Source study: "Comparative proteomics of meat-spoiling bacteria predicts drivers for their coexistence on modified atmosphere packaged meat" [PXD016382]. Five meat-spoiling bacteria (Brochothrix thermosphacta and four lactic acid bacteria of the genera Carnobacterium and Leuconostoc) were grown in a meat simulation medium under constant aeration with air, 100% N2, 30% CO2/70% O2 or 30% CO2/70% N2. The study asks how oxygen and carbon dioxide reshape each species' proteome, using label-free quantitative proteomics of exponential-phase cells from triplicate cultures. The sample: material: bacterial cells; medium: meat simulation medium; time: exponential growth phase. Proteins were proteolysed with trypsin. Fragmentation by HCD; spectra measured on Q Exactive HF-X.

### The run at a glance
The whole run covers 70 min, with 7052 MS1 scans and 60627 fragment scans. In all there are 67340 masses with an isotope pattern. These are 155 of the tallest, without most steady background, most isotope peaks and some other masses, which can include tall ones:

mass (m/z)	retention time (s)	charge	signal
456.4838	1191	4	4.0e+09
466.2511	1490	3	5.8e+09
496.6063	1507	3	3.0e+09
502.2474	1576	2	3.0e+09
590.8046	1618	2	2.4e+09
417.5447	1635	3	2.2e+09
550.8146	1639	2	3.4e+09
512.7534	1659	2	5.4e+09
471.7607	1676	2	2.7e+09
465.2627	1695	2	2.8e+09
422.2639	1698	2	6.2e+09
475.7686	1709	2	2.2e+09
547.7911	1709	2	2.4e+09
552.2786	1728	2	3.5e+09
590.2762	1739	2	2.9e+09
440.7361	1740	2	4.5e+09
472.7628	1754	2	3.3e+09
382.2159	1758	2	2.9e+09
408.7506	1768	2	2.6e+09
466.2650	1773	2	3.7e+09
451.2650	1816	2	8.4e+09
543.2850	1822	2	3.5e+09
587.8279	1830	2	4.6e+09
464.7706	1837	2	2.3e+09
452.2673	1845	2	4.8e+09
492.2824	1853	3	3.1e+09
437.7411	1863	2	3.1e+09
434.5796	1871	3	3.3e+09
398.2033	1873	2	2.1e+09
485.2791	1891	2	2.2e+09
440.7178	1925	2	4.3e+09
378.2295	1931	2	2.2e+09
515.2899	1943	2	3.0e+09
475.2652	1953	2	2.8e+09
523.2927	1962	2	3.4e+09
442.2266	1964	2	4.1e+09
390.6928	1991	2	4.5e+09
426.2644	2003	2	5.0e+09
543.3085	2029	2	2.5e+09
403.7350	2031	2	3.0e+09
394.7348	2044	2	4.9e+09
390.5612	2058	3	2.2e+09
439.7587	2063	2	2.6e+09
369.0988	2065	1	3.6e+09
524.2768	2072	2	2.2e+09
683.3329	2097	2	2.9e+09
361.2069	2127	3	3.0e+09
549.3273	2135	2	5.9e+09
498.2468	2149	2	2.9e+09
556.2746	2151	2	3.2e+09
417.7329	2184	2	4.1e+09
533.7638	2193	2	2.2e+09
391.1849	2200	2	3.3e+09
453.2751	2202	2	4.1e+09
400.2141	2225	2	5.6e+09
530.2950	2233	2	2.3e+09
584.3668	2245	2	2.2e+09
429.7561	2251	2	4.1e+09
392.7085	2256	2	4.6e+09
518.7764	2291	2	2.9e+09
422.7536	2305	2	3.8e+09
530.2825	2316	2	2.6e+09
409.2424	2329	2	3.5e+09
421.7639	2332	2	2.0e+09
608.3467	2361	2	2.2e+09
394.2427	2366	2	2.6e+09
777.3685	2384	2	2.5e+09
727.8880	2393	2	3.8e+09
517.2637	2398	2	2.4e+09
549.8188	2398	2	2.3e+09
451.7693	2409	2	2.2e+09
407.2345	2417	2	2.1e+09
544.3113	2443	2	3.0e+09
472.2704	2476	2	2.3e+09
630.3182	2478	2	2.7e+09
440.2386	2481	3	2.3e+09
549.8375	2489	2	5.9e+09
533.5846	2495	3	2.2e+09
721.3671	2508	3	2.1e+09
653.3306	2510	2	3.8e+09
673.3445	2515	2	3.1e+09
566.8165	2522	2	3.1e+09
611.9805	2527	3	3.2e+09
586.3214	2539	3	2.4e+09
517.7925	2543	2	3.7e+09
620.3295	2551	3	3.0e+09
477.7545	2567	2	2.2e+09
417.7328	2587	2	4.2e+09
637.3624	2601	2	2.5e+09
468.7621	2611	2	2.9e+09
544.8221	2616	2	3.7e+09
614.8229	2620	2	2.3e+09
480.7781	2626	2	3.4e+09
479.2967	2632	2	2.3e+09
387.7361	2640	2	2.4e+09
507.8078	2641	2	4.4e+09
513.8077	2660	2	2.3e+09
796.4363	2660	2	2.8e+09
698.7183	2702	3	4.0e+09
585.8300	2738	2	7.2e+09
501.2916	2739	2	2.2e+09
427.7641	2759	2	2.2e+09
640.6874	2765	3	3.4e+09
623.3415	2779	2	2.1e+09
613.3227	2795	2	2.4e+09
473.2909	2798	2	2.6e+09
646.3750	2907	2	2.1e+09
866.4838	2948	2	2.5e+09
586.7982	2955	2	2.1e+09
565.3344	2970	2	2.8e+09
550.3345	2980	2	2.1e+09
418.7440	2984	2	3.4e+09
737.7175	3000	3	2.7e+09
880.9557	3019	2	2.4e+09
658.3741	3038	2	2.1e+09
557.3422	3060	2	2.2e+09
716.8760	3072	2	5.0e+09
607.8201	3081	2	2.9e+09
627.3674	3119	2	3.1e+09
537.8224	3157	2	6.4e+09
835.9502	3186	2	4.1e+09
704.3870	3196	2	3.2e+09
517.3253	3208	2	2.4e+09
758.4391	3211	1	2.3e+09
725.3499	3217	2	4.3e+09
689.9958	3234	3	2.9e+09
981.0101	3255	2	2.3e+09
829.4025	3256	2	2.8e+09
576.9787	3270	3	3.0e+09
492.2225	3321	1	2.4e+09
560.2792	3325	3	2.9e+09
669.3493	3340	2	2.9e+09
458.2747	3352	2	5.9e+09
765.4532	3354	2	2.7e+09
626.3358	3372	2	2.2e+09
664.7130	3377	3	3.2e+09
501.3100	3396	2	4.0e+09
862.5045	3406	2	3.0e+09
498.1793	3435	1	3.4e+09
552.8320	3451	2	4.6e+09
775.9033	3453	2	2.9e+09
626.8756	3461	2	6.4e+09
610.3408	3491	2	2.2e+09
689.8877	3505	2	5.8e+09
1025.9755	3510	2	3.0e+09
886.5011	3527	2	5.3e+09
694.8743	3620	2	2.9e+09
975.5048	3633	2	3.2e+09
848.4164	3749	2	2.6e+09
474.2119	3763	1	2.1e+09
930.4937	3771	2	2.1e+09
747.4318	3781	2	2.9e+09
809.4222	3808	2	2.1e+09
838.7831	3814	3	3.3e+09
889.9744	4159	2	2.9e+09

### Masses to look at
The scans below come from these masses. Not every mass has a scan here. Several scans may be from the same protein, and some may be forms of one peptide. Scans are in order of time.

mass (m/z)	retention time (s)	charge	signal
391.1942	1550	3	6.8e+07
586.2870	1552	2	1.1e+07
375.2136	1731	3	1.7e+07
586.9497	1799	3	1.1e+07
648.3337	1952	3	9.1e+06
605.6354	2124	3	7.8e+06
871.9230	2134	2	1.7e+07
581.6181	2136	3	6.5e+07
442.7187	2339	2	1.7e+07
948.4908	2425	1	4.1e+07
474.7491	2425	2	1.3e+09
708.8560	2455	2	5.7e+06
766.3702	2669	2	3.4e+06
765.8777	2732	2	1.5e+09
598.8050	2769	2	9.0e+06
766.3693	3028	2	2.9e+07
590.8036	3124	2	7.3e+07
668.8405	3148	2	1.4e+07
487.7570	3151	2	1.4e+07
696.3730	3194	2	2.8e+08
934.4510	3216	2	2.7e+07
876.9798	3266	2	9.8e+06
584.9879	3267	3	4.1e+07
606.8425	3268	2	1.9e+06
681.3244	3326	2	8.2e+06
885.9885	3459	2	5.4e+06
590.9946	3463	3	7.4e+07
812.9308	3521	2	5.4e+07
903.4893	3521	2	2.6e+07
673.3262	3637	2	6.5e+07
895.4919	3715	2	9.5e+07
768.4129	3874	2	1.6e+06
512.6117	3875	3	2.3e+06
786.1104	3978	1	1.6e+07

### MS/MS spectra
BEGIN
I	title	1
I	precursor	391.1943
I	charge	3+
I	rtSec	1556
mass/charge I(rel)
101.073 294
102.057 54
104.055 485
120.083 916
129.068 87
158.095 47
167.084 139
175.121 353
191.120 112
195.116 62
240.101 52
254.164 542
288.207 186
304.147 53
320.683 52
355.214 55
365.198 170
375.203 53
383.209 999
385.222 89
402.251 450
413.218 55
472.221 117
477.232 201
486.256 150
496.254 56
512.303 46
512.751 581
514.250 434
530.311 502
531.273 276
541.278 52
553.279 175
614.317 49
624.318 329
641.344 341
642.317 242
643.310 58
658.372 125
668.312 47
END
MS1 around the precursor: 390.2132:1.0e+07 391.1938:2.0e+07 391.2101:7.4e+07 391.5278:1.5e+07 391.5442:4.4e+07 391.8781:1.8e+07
Leading candidate: FAERN[Deamidated]GGYTR
Confidence in the match: 99%
From: Large ribosomal subunit protein bL17 (rplQ, A0AB35FZM9)
Fragment annotation: y1 175.12, y4 496.25, y5 553.28, y6 668.31, y8(2+) 477.23, y9(2+) 512.75, y1-NH3 158.10, b4-H2O 486.26, a2 191.12, AERN[Deamidated] internal 472.22, imm E 102.06, imm F 120.08

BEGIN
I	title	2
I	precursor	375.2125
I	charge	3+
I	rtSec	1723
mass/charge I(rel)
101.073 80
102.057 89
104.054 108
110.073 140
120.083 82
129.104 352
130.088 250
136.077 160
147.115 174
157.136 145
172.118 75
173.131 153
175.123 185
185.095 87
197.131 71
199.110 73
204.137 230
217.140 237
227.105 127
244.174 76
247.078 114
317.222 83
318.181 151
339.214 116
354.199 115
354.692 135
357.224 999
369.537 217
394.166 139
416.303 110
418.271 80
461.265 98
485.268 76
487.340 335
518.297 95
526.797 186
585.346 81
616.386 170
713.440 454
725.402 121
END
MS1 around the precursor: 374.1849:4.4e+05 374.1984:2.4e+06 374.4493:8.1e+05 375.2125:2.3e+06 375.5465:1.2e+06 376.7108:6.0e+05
Leading candidate: TTDKM[Oxidation]ITLGK
Confidence in the match: 99%
From: Large ribosomal subunit protein bL17 (rplQ, A0AB35FZM9)
Fragment annotation: y1 147.12, y2 204.14, y3 317.22, y4 418.27, y8(2+) 461.27, y1-H2O 129.10, y1-NH3 130.09, b2-H2O 185.10, parent-NH3(3+) 369.54, imm M 104.05

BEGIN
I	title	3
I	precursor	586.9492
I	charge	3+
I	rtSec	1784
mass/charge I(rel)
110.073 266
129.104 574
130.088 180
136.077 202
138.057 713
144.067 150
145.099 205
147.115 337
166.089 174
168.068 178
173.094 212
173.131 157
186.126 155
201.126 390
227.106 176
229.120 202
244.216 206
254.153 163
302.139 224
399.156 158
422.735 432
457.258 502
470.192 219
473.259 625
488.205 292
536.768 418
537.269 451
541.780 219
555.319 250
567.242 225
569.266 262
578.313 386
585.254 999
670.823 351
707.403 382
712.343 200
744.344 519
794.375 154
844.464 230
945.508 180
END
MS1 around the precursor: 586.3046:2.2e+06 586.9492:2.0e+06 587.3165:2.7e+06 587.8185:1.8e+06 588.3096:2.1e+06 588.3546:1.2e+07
Leading candidate: ATVM[Oxidation]EEYGYNKPNAR
Confidence in the match: 90%
From: Queuine tRNA-ribosyltransferase (tgt, A0ABS7V454)
Fragment annotation: y4 457.26, y9(2+) 541.78, y11(2+) 670.82, y12(2+) 744.34, b2 173.09, y12-CH4SO(2+) 712.34, b3-H2O 254.15, a2 145.10, imm Y 136.08

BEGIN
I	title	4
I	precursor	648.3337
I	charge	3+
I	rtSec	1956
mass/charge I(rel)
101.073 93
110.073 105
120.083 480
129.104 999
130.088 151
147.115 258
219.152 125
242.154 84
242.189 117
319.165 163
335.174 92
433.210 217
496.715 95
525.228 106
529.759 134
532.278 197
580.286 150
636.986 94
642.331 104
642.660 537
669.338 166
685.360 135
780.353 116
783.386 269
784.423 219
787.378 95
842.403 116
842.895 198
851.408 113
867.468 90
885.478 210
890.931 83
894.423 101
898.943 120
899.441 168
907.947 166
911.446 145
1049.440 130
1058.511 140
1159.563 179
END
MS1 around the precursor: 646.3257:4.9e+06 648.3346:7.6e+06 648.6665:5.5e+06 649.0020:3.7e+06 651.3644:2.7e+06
Leading candidate: KLQEEGVTFQNHVNGDK
Confidence in the match: 99%
From: Queuine tRNA-ribosyltransferase (tgt, A0ABS7V454)
Fragment annotation: y1 147.12, y3 319.17, y4 433.21, y5 532.28, y6 669.34, y6(2+) 335.17, y7 783.39, y8 911.45, y9 1058.51, y9(2+) 529.76, y10 1159.56, y10(2+) 580.29, y14(2+) 787.38, y15(2+) 851.41, y16(2+) 907.95, b2 242.19, b6 685.36, b7 784.42, b8 885.48, b16(2+) 898.94, y1-H2O 129.10, y1-NH3 130.09, y8-NH3 894.42, y15-H2O(2+) 842.40, y15-NH3(2+) 842.90, y16-NH3(2+) 899.44, b8-H2O 867.47, parent-H2O(3+) 642.33, parent-NH3(3+) 642.66, LQ internal 242.15, imm Q 101.07, imm H 110.07, imm F 120.08

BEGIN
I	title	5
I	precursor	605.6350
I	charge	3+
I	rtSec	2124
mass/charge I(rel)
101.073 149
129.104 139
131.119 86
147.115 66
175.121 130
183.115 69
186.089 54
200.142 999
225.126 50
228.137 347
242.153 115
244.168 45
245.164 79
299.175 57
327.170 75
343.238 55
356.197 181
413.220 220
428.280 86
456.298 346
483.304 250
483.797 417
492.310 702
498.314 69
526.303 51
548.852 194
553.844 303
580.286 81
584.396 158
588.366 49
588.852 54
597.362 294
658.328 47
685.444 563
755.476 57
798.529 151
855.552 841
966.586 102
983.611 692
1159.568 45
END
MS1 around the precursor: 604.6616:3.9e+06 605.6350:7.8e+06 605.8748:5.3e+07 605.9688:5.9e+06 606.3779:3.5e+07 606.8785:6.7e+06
Relative to scan 4, this peptide measures about 128.10 Da lighter. Recurring here: scan 4's y1, y10 and y10(2+).
Leading candidate: LQEEGVTFQNHVNGDK
Confidence in the match: 90%
From: Queuine tRNA-ribosyltransferase (tgt, A0ABS7V454)
Fragment annotation: y1 147.12, y10 1159.57, y10(2+) 580.29, y12(2+) 658.33, b2 242.15, y1-H2O 129.10, b2-NH3 225.13, imm Q 101.07

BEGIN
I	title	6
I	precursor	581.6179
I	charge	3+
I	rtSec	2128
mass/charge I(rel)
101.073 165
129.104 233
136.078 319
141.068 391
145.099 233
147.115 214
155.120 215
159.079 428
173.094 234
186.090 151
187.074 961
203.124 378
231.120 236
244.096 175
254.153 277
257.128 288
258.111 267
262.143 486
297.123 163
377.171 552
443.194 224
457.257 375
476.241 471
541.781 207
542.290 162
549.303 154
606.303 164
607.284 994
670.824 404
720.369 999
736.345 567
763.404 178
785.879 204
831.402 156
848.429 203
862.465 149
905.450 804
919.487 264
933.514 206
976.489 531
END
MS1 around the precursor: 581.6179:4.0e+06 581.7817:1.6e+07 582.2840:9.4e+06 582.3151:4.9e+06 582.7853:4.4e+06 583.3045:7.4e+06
Compared with scan 3, this peptide measures about 15.99 Da lighter. Recurring here: scan 3's b2, y4, y9(2+) and y11(2+). Moved by the same mass, divided by the ion's charge: scan 3's y12(2+) to 736.35.
Leading candidate: ATVMEEYGYNKPNAR
Confidence in the match: 99%
From: Queuine tRNA-ribosyltransferase (tgt, A0ABS7V454)
Fragment annotation: y4 457.26, y7 862.47, y8 919.49, y9(2+) 541.78, y10(2+) 606.30, y11(2+) 670.82, y12(2+) 736.35, y13(2+) 785.88, b2 173.09, b3-H2O 254.15, a2 145.10, imm Y 136.08
Looks chimeric with: ADAGQIMVDDK (2+), giving y1 147.12, b2 187.07, b3 258.11, y2 262.14, y3 377.17, b5 443.19, y4 476.24, y5 607.28, y6 720.37, y7 848.43, y8 905.45, y9 976.49

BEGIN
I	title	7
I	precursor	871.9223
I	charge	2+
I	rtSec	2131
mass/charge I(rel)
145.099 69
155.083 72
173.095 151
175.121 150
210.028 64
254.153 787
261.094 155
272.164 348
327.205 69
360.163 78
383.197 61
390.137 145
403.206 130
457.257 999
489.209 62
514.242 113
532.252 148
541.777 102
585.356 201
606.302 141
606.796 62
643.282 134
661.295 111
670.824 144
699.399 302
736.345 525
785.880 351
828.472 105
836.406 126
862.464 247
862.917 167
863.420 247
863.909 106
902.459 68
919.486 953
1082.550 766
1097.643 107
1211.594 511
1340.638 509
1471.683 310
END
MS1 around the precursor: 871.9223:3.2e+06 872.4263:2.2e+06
The same neutral mass as scan 6, in a different charge state and at about the same time. The peaks in common include scan 6's y4, y7, y8, y9(2+), y10(2+), y11(2+), y12(2+) and y13(2+).
Leading candidate: ATVMEEYGYNKPNAR
Confidence in the match: 99%
From: Queuine tRNA-ribosyltransferase (tgt, A0ABS7V454)
Fragment annotation: y1 175.12, y4 457.26, y5 585.36, y6 699.40, y7 862.46, y8 919.49, y9 1082.55, y9(2+) 541.78, y10 1211.59, y10(2+) 606.30, y11 1340.64, y11(2+) 670.82, y12 1471.68, y12(2+) 736.35, y13(2+) 785.88, y14(2+) 836.41, b2 173.10, b3 272.16, b4 403.21, b5 532.25, b6 661.30, y8-NH3 902.46, b2-H2O 155.08, b3-H2O 254.15, b5-H2O 514.24, b6-H2O 643.28, a2 145.10, parent-H2O(2+) 862.92, ME internal 261.09, VME internal 360.16, MEE internal 390.14, VMEE internal 489.21, parent-H2O(2+) isotope 863.42

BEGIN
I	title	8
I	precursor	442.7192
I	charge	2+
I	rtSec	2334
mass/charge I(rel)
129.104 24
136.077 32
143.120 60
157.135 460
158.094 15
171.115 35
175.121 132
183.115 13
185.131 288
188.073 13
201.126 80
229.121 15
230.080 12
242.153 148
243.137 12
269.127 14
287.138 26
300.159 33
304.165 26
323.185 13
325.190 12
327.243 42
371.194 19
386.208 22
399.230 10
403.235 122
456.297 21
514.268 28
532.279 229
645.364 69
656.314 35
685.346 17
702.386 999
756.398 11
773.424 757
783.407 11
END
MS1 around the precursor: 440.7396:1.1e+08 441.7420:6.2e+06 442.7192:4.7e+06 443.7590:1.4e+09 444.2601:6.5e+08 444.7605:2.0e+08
Leading candidate: unassigned

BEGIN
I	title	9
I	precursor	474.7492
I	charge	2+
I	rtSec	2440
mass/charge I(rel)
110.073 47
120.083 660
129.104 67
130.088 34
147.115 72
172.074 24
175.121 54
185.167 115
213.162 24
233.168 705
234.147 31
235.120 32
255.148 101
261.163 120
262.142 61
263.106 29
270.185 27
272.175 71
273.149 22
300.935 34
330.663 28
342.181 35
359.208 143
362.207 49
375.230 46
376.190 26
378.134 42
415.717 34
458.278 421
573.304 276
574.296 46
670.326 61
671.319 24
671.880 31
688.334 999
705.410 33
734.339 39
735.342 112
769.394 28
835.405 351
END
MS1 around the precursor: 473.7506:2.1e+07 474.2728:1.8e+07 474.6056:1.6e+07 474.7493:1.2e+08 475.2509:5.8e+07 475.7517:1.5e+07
Leading candidate: LFDDVSPR
Confidence in the match: 99%
From: Large ribosomal subunit protein bL17 (rplQ, A0AB35FZM9)
Fragment annotation: y1 175.12, y2 272.18, y3 359.21, y4 458.28, y5 573.30, y6 688.33, y7 835.41, b2 261.16, b3 376.19, y2-NH3 255.15, y3-NH3 342.18, y6-H2O 670.33, a2 233.17, FD internal 263.11, FDD internal 378.13, imm F 120.08

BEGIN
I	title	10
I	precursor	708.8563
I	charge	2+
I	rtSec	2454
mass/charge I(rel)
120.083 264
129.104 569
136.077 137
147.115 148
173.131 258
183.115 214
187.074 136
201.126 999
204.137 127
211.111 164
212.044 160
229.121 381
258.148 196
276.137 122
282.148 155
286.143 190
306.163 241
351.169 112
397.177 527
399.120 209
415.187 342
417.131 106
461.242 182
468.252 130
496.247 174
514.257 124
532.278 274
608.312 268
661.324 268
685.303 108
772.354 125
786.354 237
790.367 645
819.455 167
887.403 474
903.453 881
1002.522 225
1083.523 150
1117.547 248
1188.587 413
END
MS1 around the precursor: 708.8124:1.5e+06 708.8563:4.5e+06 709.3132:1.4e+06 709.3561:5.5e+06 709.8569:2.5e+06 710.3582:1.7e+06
Leading candidate: EVADVIEEGDNVK
Confidence in the match: 99%
From: Large ribosomal subunit protein bL17 (rplQ, A0AB35FZM9)
Fragment annotation: y1 147.12, y5 532.28, y6 661.32, y7 790.37, y8 903.45, y9 1002.52, y10 1117.55, y11 1188.59, b2 229.12, b4 415.19, b5 514.26, y1-H2O 129.10, y7-H2O 772.35, b2-H2O 211.11, b3-H2O 282.15, b4-H2O 397.18, b5-H2O 496.25, a2 201.13, AD internal 187.07, VAD internal 286.14

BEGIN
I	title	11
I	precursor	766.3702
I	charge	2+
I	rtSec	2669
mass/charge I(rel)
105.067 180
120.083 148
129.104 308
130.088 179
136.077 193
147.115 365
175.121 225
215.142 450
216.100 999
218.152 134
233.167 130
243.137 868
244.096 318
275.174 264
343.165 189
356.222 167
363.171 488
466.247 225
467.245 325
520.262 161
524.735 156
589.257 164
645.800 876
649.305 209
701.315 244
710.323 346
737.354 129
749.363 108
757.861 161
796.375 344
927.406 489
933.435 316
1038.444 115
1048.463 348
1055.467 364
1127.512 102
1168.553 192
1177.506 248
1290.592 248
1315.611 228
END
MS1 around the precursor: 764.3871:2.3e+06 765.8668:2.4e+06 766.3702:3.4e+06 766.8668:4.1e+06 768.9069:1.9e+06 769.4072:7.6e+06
Leading candidate: no reliable match

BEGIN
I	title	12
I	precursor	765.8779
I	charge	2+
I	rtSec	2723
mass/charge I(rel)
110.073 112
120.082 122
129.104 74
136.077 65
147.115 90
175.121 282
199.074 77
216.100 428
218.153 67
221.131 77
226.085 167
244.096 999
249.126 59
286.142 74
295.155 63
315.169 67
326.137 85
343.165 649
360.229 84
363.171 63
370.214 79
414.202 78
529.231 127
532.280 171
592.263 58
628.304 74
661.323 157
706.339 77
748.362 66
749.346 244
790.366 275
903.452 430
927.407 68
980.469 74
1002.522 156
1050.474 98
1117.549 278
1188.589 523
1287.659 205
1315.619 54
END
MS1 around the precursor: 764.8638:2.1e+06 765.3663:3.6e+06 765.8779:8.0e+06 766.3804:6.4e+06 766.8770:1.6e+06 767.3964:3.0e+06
Compared with scan 10, this peptide measures about 114.04 Da heavier. The peaks in common include that scan's y1, y5, y6, y7, y8, y9, y10 and y11. Moved by the same mass: that scan's b2 to 343.17 (b3 here), b4 to 529.23 (b5 here), b5 to 628.30 (b6 here).
Leading candidate: NEVADVIEEGDNVK
Confidence in the match: 99%
From: Large ribosomal subunit protein bL17 (rplQ, A0AB35FZM9)
Fragment annotation: y1 147.12, y3 360.23, y5 532.28, y6 661.32, y7 790.37, y8 903.45, y9 1002.52, y10 1117.55, y11 1188.59, y12 1287.66, b2 244.10, b3 343.17, b4 414.20, b5 529.23, b6 628.30, y1-H2O 129.10, b2-H2O 226.09, b3-NH3 326.14, a2 216.10, a3 315.17, VAD internal 286.14

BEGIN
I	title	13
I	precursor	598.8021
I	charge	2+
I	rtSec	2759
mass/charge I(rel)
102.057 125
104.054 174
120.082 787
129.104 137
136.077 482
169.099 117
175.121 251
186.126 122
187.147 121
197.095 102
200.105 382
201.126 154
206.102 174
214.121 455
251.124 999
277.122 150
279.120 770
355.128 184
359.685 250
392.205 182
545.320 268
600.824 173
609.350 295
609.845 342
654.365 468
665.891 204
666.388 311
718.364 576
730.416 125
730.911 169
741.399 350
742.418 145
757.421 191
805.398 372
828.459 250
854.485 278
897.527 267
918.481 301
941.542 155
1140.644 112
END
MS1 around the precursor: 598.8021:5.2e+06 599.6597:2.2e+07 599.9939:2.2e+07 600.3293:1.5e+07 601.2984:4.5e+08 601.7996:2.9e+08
Leading candidate: MFLSPEVAM[Oxidation]R
Confidence in the match: 90%
From: Queuine tRNA-ribosyltransferase (tgt, A0ABS7V454)
Fragment annotation: y1 175.12, y6 718.36, y6(2+) 359.69, y7 805.40, y8 918.48, b2 279.12, b3 392.21, y6-CH4SO 654.37, y7-CH4SO 741.40, y8-CH4SO 854.49, a2 251.12, LS internal 201.13, imm E 102.06, imm M 104.05, imm F 120.08
Looks chimeric with: VNVNTEAQLAFHQAVR (3+), giving b2 214.12, y6 757.42, y7 828.46, y8 941.54, y10 1140.64

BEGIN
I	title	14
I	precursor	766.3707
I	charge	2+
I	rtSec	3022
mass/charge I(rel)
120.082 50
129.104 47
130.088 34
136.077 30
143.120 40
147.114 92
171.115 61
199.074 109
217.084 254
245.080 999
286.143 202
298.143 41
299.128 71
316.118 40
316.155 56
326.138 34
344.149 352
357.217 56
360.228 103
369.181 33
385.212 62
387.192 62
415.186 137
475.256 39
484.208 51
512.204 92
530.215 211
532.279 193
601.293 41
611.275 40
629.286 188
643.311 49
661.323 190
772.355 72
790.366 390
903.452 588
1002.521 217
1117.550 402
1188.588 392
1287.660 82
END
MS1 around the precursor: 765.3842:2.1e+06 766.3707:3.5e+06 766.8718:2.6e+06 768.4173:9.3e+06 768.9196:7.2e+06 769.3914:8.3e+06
Against scan 12, this peptide measures about 0.99 Da heavier. Recurring here: scan 12's y5, y6, y7, y8, y9, y10, y11 and y12. Shifted by that mass: scan 12's b2 to 245.08, b3 to 344.15, b4 to 415.19, b5 to 530.22, b6 to 629.29.
Leading candidate: N[Deamidated]EVADVIEEGDNVK
Confidence in the match: 99%
From: Large ribosomal subunit protein bL17 (rplQ, A0AB35FZM9)
Fragment annotation: y1 147.11, y3 360.23, y4 475.26, y5 532.28, y6 661.32, y7 790.37, y8 903.45, y9 1002.52, y10 1117.55, y11 1188.59, y12 1287.66, b2 245.08, b3 344.15, b4 415.19, b5 530.22, b6 629.29, y1-H2O 129.10, y1-NH3 130.09, y6-H2O 643.31, y7-H2O 772.36, b3-H2O 326.14, b5-H2O 512.20, b6-H2O 611.28, a2 217.08, a3 316.16, a4 387.19, a6 601.29, VA-CO internal 143.12, VA internal 171.12, VAD internal 286.14, EEG internal 316.12, VADV internal 385.21

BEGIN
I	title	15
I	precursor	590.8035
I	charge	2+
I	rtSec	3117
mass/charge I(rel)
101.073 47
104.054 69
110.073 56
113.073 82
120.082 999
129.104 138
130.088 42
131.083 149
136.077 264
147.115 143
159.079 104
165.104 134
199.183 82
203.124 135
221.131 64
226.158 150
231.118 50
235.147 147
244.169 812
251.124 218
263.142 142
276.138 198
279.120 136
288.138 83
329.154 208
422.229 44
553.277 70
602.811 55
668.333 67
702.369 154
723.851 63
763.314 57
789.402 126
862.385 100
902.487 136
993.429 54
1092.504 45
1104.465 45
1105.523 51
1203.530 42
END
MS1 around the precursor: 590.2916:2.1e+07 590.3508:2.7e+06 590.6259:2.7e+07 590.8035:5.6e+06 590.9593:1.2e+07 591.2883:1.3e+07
Compared with scan 13, the neutral mass is about 16.00 Da lighter. Recurring here: scan 13's b2. Shifted by that mass: scan 13's y6 to 702.37, y7 to 789.40, y8 to 902.49.
Leading candidate: MFLSPEVAMR
Confidence in the match: 90%
From: Queuine tRNA-ribosyltransferase (tgt, A0ABS7V454)
Fragment annotation: y6 702.37, y7 789.40, y8 902.49, b2 279.12, a2 251.12, imm M 104.05, imm F 120.08

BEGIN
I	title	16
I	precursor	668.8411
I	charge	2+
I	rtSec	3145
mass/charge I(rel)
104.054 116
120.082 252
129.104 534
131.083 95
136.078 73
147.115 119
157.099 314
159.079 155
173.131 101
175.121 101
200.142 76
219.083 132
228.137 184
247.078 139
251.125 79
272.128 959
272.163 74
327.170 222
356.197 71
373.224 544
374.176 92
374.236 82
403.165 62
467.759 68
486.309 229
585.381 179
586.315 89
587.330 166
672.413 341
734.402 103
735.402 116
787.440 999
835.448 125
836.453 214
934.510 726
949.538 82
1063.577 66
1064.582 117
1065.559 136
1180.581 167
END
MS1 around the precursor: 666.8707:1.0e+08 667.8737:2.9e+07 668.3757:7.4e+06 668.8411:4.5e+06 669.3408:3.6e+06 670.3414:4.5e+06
Leading candidate: GVDMFDSVLPTR
Confidence in the match: 99%
From: Queuine tRNA-ribosyltransferase (tgt, A0ABS7V454)
Fragment annotation: y1 175.12, y3 373.22, y4 486.31, y5 585.38, y6 672.41, y7 787.44, y8 934.51, y8(2+) 467.76, y9 1065.56, y10 1180.58, b2 157.10, b3 272.13, b4 403.17, y3-NH3 356.20, a2 129.10, DM-CO internal 219.08, DM internal 247.08, imm M 104.05, imm F 120.08

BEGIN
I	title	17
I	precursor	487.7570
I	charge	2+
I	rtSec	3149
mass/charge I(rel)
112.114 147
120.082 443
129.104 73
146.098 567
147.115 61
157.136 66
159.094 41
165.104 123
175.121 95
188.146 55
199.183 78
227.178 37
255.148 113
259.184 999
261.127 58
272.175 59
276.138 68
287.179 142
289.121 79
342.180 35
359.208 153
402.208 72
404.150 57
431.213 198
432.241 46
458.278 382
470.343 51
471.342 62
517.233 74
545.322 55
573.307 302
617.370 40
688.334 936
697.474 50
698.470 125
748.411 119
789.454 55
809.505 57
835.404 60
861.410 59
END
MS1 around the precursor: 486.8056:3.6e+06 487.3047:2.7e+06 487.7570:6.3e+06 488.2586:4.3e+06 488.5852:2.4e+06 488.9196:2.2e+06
Relative to scan 9, this peptide measures about 26.02 Da heavier. Recurring here: scan 9's y1, y2, y3, y4, y5, y6 and y7. Moved by the same mass: that scan's b2 to 287.18, b3 to 402.21.
Leading candidate: [Delta:H(2)C(2)]-LFDDVSPR
Confidence in the match: 85%
From: Large ribosomal subunit protein bL17 (rplQ, A0AB35FZM9)
Fragment annotation: y1 175.12, y2 272.18, y3 359.21, y4 458.28, y5 573.31, y6 688.33, y7 835.40, b2 287.18, b3 402.21, b4 517.23, y2-NH3 255.15, y3-NH3 342.18, a1 112.11, a2 259.18, imm F 120.08

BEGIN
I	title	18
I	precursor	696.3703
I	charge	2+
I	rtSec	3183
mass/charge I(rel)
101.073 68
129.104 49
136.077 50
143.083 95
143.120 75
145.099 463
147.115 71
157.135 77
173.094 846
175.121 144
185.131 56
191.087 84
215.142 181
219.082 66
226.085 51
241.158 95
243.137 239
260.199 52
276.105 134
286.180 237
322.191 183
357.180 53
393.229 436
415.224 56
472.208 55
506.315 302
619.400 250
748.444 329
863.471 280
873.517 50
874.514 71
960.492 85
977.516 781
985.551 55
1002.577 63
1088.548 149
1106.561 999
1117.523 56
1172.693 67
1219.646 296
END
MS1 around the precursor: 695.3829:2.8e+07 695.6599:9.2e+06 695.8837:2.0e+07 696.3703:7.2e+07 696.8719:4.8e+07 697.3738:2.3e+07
Leading candidate: TAIENDELLAFR
Confidence in the match: 99%
From: Queuine tRNA-ribosyltransferase (tgt, A0ABS7V454)
Fragment annotation: y1 175.12, y2 322.19, y3 393.23, y4 506.32, y5 619.40, y6 748.44, y7 863.47, y8 977.52, y9 1106.56, y10 1219.65, b2 173.09, b3 286.18, b4 415.22, y8-NH3 960.49, y9-H2O 1088.55, a2 145.10, AI-CO internal 157.14, AI internal 185.13, IE-CO internal 215.14, IE internal 243.14, IEN internal 357.18, IEND internal 472.21

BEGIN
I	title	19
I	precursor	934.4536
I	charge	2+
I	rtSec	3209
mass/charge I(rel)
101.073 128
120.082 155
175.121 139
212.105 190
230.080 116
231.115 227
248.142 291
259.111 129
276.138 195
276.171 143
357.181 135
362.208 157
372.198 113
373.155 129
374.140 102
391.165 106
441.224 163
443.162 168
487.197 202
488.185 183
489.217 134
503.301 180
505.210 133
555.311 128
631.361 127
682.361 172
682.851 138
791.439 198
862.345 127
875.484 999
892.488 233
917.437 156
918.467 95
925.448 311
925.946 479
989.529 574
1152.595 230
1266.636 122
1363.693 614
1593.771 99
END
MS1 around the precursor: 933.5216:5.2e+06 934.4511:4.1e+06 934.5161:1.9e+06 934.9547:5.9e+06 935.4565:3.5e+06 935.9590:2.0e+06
Leading candidate: QFDNPNYNPFQNLTR
Confidence in the match: 99%
From: Queuine tRNA-ribosyltransferase (tgt, A0ABS7V454)
Fragment annotation: y1 175.12, y2 276.17, y4 503.30, y5 631.36, y7 875.48, y8 989.53, y9 1152.60, y10 1266.64, y11 1363.69, b2 276.14, b3 391.17, b4 505.21, b2-NH3 259.11, b3-H2O 373.16, b3-NH3 374.14, b4-H2O 487.20, b4-NH3 488.19, b7-NH3 862.35, a1 101.07, a2 248.14, parent-H2O(2+) 925.45, parent-NH3(2+) 925.95, NP internal 212.11, DN internal 230.08, NPNY internal 489.22, imm F 120.08

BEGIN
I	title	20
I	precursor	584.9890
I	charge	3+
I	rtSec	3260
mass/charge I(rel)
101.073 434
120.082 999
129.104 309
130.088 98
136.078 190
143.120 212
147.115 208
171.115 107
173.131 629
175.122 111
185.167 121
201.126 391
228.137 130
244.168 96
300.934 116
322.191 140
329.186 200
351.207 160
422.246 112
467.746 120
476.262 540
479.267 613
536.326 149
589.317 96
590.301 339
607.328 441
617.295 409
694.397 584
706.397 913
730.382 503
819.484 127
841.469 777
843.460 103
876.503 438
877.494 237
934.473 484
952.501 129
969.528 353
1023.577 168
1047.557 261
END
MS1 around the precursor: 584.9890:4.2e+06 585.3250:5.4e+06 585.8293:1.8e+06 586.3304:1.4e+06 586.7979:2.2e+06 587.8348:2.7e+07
Leading candidate: KTDSQGLFGIVQGAGFK
Confidence in the match: 99%
From: Queuine tRNA-ribosyltransferase (tgt, A0ABS7V454)
Fragment annotation: y1 147.12, y3 351.21, y4 422.25, y5 479.27, y6 607.33, y7 706.40, y8 819.48, y9 876.50, y10 1023.58, b6 617.30, b7 730.38, b9 934.47, b10 1047.56, y1-H2O 129.10, y1-NH3 130.09, y6-NH3 590.30, GL-CO internal 143.12, GL internal 171.12, VQ internal 228.14, imm Q 101.07, imm F 120.08
Looks chimeric with: SLQFGTTIFR (2+), giving y1 175.12, b2 201.13, y2 322.19, b3 329.19, y4 536.33, y6 694.40, y7 841.47, y8 969.53

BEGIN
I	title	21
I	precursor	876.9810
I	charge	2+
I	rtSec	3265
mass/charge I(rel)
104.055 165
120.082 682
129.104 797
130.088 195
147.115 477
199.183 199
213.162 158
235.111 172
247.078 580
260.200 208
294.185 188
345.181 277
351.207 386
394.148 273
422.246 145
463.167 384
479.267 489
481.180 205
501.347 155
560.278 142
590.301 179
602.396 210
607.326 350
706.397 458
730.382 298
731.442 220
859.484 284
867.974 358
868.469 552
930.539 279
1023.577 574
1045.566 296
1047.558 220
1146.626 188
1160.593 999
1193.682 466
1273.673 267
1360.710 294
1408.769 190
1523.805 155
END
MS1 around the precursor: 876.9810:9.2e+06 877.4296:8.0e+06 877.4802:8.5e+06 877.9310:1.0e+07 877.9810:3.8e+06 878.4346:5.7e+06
Same neutral mass as scan 20, at another charge and at about the same time. Recurring here: that scan's b10, y1, y3, y4, y5, y6, y7 and y10.
Leading candidate: KTDSQGLFGIVQGAGFK
Confidence in the match: 99%
From: Queuine tRNA-ribosyltransferase (tgt, A0ABS7V454)
Fragment annotation: y1 147.12, y2 294.19, y3 351.21, y4 422.25, y5 479.27, y6 607.33, y7 706.40, y10 1023.58, y12 1193.68, y14 1408.77, y15 1523.81, b3 345.18, b5 560.28, b7 730.38, b10 1047.56, b11 1146.63, y1-H2O 129.10, y1-NH3 130.09, y6-NH3 590.30, y9-NH3 859.48, parent-H2O(2+) 867.97, parent-NH3(2+) 868.47, IV internal 213.16, imm F 120.08
Looks chimeric with: MDFSIDDAQETGAIIK (2+), giving b2 247.08, y2 260.20, b3 394.15, b4 481.18, y5 501.35, y6 602.40, y7 731.44, y9 930.54, y10 1045.57, y11 1160.59, y12 1273.67, y13 1360.71

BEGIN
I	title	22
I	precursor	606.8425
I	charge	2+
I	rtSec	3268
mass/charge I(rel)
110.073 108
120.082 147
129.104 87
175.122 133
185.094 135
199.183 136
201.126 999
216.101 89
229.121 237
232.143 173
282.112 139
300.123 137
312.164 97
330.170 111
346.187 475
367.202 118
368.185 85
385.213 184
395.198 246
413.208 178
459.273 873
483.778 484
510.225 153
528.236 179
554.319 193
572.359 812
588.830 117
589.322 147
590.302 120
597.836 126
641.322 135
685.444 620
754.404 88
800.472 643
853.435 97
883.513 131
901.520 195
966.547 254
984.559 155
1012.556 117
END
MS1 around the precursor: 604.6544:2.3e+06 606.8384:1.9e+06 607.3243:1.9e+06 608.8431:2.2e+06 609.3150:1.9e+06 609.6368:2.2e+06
Leading candidate: DLTT[Dehydrated]DLLINGR
Confidence in the match: 85%
Close rivals: DLT[Dehydrated]TDLLINGR - 5%
From: Large ribosomal subunit protein bL17 (rplQ, A0AB35FZM9)
Fragment annotation (first sequence): y1 175.12, y2 232.14, y3 346.19, y4 459.27, y5 572.36, y6 685.44, y7 800.47, y8 883.51, y9 984.56, b2 229.12, b3 330.17, b4 413.21, b5 528.24, b6 641.32, b7 754.40, y9-H2O 966.55, y9-H2O(2+) 483.78, b4-H2O 395.20, b5-H2O 510.23, a2 201.13, a4 385.21, parent-H2O(2+) 597.84, TT[Dehydrated] internal 185.09, TT[Dehydrated]D-H2O internal 282.11, TT[Dehydrated]D internal 300.12

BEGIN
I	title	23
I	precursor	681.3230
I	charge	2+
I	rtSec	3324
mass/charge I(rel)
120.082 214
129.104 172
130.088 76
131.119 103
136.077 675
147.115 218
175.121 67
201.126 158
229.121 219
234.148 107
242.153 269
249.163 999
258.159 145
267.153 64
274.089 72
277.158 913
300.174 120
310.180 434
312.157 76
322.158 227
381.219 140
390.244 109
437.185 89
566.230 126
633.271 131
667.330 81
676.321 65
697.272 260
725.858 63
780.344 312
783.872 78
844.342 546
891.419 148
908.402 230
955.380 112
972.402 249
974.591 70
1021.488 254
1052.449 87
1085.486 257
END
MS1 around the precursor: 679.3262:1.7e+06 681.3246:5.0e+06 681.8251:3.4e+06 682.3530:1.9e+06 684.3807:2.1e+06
Leading candidate: YLLQFMEDM[Oxidation]R
Confidence in the match: 99%
From: Queuine tRNA-ribosyltransferase (tgt, A0ABS7V454)
Fragment annotation: y1 175.12, y2 322.16, y3 437.19, y4 566.23, y5 697.27, y6 844.34, y7 972.40, y8 1085.49, b2 277.16, b3 390.24, y2-CH4SO 258.16, y5-CH4SO 633.27, y6-CH4SO 780.34, y7-CH4SO 908.40, y7-NH3 955.38, y8-CH4SO 1021.49, a2 249.16, LQ internal 242.15, imm F 120.08, imm Y 136.08

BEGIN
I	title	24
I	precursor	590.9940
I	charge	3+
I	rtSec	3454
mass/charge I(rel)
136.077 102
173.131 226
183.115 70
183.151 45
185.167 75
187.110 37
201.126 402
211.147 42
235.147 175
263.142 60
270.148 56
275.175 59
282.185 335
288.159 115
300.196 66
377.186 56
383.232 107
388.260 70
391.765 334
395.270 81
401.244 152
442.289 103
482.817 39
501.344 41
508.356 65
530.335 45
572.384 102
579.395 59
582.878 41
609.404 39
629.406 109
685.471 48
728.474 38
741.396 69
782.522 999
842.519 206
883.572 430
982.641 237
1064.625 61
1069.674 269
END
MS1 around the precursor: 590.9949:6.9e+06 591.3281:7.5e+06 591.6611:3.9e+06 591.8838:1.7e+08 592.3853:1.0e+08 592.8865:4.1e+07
Leading candidate: VLDFTMPLLPEDKPR
Confidence in the match: 60%
From: Queuine tRNA-ribosyltransferase (tgt, A0ABS7V454), if the peptide is right
Fragment annotation: y6 741.40, y9 1064.63, a2 185.17, a3 300.20

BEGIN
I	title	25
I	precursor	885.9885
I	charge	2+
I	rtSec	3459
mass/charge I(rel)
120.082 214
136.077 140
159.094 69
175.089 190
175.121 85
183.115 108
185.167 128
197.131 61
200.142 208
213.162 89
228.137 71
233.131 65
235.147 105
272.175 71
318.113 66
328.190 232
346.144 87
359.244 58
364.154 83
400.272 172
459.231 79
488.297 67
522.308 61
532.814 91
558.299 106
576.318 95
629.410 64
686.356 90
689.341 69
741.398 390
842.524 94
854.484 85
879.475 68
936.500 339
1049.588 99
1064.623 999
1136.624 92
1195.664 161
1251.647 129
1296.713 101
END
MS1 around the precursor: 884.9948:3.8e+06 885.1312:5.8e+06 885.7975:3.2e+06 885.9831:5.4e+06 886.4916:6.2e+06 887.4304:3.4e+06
Leading candidate: VLDFTMPLLPEDKPR
Confidence in the match: 99%
From: Queuine tRNA-ribosyltransferase (tgt, A0ABS7V454)
Fragment annotation: y1 175.12, y2 272.18, y3 400.27, y6 741.40, y7 854.48, y9 1064.62, y9(2+) 532.81, y10 1195.66, y11 1296.71, b2 213.16, b3 328.19, b5-H2O 558.30, b6-H2O 689.34, a2 185.17, DFT-H2O internal 346.14, DFT internal 364.15, imm F 120.08

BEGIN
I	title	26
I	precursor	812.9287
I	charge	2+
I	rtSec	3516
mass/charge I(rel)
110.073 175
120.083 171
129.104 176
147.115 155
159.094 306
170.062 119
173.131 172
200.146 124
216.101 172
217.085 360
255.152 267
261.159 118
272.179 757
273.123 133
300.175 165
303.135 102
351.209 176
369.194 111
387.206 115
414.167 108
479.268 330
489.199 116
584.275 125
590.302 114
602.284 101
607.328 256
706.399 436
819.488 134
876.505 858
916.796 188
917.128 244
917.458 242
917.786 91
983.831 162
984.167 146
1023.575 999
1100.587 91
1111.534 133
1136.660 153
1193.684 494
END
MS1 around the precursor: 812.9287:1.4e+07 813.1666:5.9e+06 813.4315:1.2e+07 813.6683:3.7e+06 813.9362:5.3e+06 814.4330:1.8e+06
Against scan 20, this peptide measures about 128.10 Da lighter. Shared peaks include scan 20's y1, y3, y5, y6, y7, y8, y9 and y10. Shifted by that mass: that scan's b6 to 489.20 (b5 here), b7 to 602.28 (b6 here).
Leading candidate: TDSQGLFGIVQGAGFK
Confidence in the match: 99%
From: Queuine tRNA-ribosyltransferase (tgt, A0ABS7V454)
Fragment annotation: y1 147.12, y3 351.21, y5 479.27, y6 607.33, y7 706.40, y8 819.49, y9 876.51, y10 1023.58, y11 1136.66, y12 1193.68, b2 217.09, b5 489.20, b6 602.28, y1-H2O 129.10, y6-NH3 590.30, b4-H2O 414.17, b6-H2O 584.28, SQ internal 216.10, SQG internal 273.12, imm F 120.08

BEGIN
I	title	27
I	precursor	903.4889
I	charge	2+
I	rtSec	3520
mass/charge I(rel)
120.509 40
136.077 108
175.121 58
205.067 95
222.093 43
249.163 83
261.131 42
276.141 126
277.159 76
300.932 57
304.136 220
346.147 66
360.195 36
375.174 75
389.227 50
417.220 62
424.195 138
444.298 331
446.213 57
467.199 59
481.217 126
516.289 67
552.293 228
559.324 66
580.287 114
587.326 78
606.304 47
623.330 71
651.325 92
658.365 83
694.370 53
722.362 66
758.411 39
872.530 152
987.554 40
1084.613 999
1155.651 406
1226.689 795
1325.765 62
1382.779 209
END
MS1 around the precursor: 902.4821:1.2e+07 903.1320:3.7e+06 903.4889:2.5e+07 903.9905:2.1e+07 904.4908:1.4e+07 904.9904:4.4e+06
Leading candidate: YLM[Oxidation]GVAAPDSLIDGVIR
Confidence in the match: 99%
From: Queuine tRNA-ribosyltransferase (tgt, A0ABS7V454)
Fragment annotation: y1 175.12, y4 444.30, y5 559.32, y8 872.53, y9 987.55, y10 1084.61, y11 1155.65, y12 1226.69, y13 1325.77, y14 1382.78, b2 277.16, b3 424.20, b4 481.22, b5 580.29, b6 651.33, b7 722.36, b3-CH4SO 360.20, b4-CH4SO 417.22, b5-CH4SO 516.29, b6-CH4SO 587.33, b7-CH4SO 658.37, a2 249.16, a5 552.29, a6 623.33, a7 694.37, M[Oxidation]G internal 205.07, LM[Oxidation] internal 261.13, M[Oxidation]GV internal 304.14, M[Oxidation]GVA internal 375.17, imm Y 136.08

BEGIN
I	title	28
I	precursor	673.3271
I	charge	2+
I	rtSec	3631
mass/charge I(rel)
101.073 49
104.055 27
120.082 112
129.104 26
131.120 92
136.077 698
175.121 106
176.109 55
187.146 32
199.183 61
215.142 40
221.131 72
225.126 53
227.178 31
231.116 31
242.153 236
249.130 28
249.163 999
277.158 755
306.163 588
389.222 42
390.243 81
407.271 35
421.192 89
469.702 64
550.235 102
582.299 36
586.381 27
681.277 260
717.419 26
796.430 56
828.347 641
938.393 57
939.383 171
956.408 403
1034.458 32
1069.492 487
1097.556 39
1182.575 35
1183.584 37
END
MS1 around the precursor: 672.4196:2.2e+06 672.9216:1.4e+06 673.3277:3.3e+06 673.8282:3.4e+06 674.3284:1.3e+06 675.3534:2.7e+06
Compared with scan 23, this peptide measures about 15.99 Da lighter. Recurring here: scan 23's b2, b3 and y1. Shifted by that mass: that scan's y2 to 306.16, y3 to 421.19, y4 to 550.24, y5 to 681.28, y6 to 828.35.
Leading candidate: YLLQFMEDMR
Confidence in the match: 99%
From: Queuine tRNA-ribosyltransferase (tgt, A0ABS7V454)
Fragment annotation: y1 175.12, y2 306.16, y3 421.19, y4 550.24, y5 681.28, y6 828.35, y7 956.41, y8 1069.49, y9 1182.58, b2 277.16, b3 390.24, y7-H2O 938.39, y7-NH3 939.38, y7-H2O(2+) 469.70, a2 249.16, LL-CO internal 199.18, LL internal 227.18, LQ internal 242.15, LQF internal 389.22, imm Q 101.07, imm M 104.06, imm F 120.08, imm Y 136.08, y9 isotope 1183.58

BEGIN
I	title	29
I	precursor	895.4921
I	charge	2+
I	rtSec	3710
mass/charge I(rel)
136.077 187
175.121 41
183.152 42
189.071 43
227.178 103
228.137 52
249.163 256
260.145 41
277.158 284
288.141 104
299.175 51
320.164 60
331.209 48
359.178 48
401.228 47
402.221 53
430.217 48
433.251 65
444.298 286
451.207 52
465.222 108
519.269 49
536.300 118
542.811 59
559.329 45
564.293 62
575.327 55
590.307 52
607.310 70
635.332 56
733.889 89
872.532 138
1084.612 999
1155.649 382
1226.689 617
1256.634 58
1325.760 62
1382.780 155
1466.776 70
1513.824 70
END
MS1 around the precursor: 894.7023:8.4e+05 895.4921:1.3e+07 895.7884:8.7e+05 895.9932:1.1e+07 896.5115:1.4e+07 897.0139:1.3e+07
Relative to scan 27, the neutral mass is about 15.99 Da lighter. Recurring here: scan 27's y4, y5, y8, y10, y11, y12, y13 and y14. Moved by the same mass: scan 27's b4 to 465.22, b5 to 564.29, b6 to 635.33.
Leading candidate: YLMGVAAPDSLIDGVIR
Confidence in the match: 99%
From: Queuine tRNA-ribosyltransferase (tgt, A0ABS7V454)
Fragment annotation: y1 175.12, y4 444.30, y5 559.33, y8 872.53, y10 1084.61, y10(2+) 542.81, y11 1155.65, y12 1226.69, y13 1325.76, y14 1382.78, y15 1513.82, b2 277.16, b4 465.22, b5 564.29, b6 635.33, a2 249.16, a5 536.30, MG internal 189.07, LI internal 227.18, GVA internal 228.14, MGV internal 288.14, GVAA internal 299.18, MGVA internal 359.18, LMGV internal 401.23, imm Y 136.08

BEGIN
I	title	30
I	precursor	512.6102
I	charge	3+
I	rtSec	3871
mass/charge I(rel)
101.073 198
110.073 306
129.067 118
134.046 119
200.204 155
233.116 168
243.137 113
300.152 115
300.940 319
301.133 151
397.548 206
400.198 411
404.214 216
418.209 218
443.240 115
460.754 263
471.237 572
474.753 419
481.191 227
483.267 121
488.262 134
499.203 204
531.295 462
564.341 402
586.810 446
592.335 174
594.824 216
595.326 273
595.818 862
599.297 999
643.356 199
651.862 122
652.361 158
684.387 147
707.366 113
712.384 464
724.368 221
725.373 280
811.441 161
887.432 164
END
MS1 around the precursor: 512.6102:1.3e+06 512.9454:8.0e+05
Leading candidate: RGDAAQLVILELVD plus an aluminium ion in place of three protons (+23.958 Da), site not determined
Confidence in the match: 90%
From: Large ribosomal subunit protein bL17 (rplQ, A0AB35FZM9)
Fragment annotation: y1 134.05, y2 233.12, y4 499.20, y6 725.37, b4 400.20, b5 471.24, b6 599.30, b6(2+) 300.15, b7 712.38, b11(2+) 595.82, b12(2+) 652.36, y4-H2O 481.19, y6-H2O 707.37, b11-H2O(2+) 586.81, b12-H2O(2+) 643.36, a5 443.24, a7 684.39, imm Q 101.07

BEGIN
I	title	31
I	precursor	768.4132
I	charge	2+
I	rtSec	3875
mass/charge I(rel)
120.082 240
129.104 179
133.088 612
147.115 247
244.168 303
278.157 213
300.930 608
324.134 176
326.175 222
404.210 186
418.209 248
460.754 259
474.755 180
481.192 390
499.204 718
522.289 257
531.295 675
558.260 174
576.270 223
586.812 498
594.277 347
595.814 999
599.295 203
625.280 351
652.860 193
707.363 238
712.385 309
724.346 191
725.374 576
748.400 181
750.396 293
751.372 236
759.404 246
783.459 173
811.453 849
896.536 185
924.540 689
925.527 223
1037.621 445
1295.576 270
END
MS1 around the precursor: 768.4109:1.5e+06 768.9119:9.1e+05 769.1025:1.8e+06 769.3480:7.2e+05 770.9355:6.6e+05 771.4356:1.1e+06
Leading candidate: RGDAAQLVILELVD, carrying an aluminium ion in place of three protons (+23.958 Da) at an undetermined site
Confidence in the match: 40%
From: Large ribosomal subunit protein bL17 (rplQ, A0AB35FZM9), if the peptide is right
Fragment annotation: y4 499.20, y6 725.37, b6 599.30, b7 712.39, b8 811.45, b9 924.54, b10 1037.62, b11(2+) 595.81, y4-H2O 481.19, y5-H2O 594.28, y6-H2O 707.36, b11-H2O(2+) 586.81, a8 783.46, a9 896.54, parent-H2O(2+) 759.40

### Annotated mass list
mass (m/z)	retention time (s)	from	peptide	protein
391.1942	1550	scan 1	FAERN[Deamidated]GGYTR	rplQ
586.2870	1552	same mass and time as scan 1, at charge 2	FAERN[Deamidated]GGYTR	rplQ
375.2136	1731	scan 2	TTDKM[Oxidation]ITLGK	rplQ
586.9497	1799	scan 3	ATVM[Oxidation]EEYGYNKPNAR	tgt
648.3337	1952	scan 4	KLQEEGVTFQNHVNGDK	tgt
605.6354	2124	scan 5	LQEEGVTFQNHVNGDK	tgt
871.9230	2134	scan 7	ATVMEEYGYNKPNAR	tgt
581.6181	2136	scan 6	ATVMEEYGYNKPNAR	tgt
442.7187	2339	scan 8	unlabelled	-
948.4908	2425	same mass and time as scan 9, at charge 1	LFDDVSPR	rplQ
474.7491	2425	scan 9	LFDDVSPR	rplQ
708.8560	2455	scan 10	EVADVIEEGDNVK	rplQ
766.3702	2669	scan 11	unlabelled	-
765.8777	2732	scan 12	NEVADVIEEGDNVK	rplQ
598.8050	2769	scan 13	MFLSPEVAM[Oxidation]R	tgt
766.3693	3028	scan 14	N[Deamidated]EVADVIEEGDNVK	rplQ
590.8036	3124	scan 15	MFLSPEVAMR	tgt
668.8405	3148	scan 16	GVDMFDSVLPTR	tgt
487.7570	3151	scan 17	[Delta:H(2)C(2)]-LFDDVSPR	rplQ
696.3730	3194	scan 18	TAIENDELLAFR	tgt
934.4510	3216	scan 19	QFDNPNYNPFQNLTR	tgt
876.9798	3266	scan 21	KTDSQGLFGIVQGAGFK	tgt
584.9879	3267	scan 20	KTDSQGLFGIVQGAGFK	tgt
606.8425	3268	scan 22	DLTT[Dehydrated]DLLINGR (site uncertain)	rplQ
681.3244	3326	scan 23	YLLQFMEDM[Oxidation]R	tgt
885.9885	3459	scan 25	VLDFTMPLLPEDKPR	tgt
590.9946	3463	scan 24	VLDFTMPLLPEDKPR (uncertain)	tgt, if the peptide is right
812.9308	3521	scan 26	TDSQGLFGIVQGAGFK	tgt
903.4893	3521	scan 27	YLM[Oxidation]GVAAPDSLIDGVIR	tgt
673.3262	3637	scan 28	YLLQFMEDMR	tgt
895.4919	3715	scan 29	YLMGVAAPDSLIDGVIR	tgt
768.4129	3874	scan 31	RGDAAQLVILELVD + an aluminium ion in place of three protons (+23.958 Da) (site open) (only a guess)	rplQ, if the peptide is right
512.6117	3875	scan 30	RGDAAQLVILELVD with an aluminium ion in place of three protons (+23.958 Da); the site is not settled	rplQ
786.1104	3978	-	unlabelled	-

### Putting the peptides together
- Scans 1, 2, 9, 10, 12, 14, 17, 22 and 30: 7 peptides of Large ribosomal subunit protein bL17 (rplQ, A0AB35FZM9). These scans cover residues 19-29, 43-52, 68-81, 89-106 and 114-127 of its 127 residues. Scan 31 may belong here too.
- Scans 3, 4, 5, 6, 7, 13, 15, 16, 18, 19, 20, 21, 23, 25, 26, 27, 28 and 29: 12 peptides of Queuine tRNA-ribosyltransferase (tgt, A0ABS7V454). These scans cover residues 112-138, 184-200, 235-278, 328-342 and 367-403 of its 405 residues. Scan 24 may belong here too.